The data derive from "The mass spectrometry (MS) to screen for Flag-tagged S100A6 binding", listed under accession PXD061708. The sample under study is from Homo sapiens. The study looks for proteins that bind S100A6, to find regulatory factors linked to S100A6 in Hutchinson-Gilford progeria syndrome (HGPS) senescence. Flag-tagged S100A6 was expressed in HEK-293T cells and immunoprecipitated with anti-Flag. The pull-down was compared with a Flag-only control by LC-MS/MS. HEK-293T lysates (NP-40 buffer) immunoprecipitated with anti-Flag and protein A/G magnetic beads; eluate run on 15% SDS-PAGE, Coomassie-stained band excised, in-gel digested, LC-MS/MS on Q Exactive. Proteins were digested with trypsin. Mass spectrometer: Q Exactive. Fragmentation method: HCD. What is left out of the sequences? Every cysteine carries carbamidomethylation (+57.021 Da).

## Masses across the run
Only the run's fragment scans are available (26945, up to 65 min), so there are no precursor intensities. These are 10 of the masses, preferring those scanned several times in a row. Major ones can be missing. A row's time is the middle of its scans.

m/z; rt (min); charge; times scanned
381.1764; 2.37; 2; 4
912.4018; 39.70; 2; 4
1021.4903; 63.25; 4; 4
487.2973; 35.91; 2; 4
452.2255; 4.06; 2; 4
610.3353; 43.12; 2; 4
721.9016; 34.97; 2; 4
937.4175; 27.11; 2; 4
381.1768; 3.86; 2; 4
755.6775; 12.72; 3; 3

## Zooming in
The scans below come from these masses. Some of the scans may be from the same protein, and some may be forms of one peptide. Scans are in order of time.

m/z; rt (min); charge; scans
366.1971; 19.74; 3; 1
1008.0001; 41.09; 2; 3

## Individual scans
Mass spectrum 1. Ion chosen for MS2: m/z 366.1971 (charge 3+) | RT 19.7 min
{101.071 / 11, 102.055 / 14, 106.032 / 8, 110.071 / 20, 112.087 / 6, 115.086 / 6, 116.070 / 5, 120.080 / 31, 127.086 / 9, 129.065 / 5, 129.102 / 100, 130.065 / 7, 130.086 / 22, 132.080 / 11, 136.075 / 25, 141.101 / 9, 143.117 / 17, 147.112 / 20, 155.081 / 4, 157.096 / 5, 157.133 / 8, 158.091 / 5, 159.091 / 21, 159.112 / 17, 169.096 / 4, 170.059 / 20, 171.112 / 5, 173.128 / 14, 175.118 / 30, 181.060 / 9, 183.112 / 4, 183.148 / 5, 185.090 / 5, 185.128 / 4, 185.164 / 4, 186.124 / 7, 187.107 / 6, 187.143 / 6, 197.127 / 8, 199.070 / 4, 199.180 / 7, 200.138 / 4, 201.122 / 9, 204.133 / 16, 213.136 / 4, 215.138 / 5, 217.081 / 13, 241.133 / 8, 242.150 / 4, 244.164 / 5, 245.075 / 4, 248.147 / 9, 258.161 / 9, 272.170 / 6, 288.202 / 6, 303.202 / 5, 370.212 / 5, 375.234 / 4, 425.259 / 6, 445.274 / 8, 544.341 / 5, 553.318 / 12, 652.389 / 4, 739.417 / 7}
Leading candidate: DEISVQHIR
Match confidence: 99%
Assigned peaks: 175.12 y1, 110.07 imm H, 102.06 imm E, 217.08 a2, 553.32 y4, 101.07 imm Q, 739.42 y6, 425.26 y3, 288.20 y2, 112.09 imm R-NH3, 158.09 y1-NH3, 370.21 y6^2, 652.39 y5, 245.08 b2, 213.14 y3^2

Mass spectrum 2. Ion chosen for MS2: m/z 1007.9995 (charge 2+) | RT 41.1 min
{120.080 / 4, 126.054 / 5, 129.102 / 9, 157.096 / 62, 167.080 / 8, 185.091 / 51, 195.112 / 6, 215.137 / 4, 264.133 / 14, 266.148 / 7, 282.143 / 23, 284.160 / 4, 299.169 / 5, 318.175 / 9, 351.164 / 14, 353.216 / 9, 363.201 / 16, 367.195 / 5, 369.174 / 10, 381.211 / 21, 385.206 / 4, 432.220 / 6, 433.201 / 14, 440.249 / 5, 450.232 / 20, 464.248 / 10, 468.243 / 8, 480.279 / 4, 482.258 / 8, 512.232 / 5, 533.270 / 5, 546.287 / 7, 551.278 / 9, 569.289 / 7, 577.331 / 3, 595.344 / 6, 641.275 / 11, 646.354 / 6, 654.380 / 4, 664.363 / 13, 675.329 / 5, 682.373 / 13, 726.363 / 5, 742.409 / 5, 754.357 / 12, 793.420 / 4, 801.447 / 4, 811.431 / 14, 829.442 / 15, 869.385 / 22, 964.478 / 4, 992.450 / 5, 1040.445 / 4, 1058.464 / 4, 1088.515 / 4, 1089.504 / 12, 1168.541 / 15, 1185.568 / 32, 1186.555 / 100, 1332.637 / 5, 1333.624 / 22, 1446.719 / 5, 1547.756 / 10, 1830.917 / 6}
Leading candidate: unknown

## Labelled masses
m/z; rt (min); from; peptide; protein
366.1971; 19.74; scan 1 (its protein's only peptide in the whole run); DEISVQHIR; TTC19 (rests on one peptide)
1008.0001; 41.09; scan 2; no label; -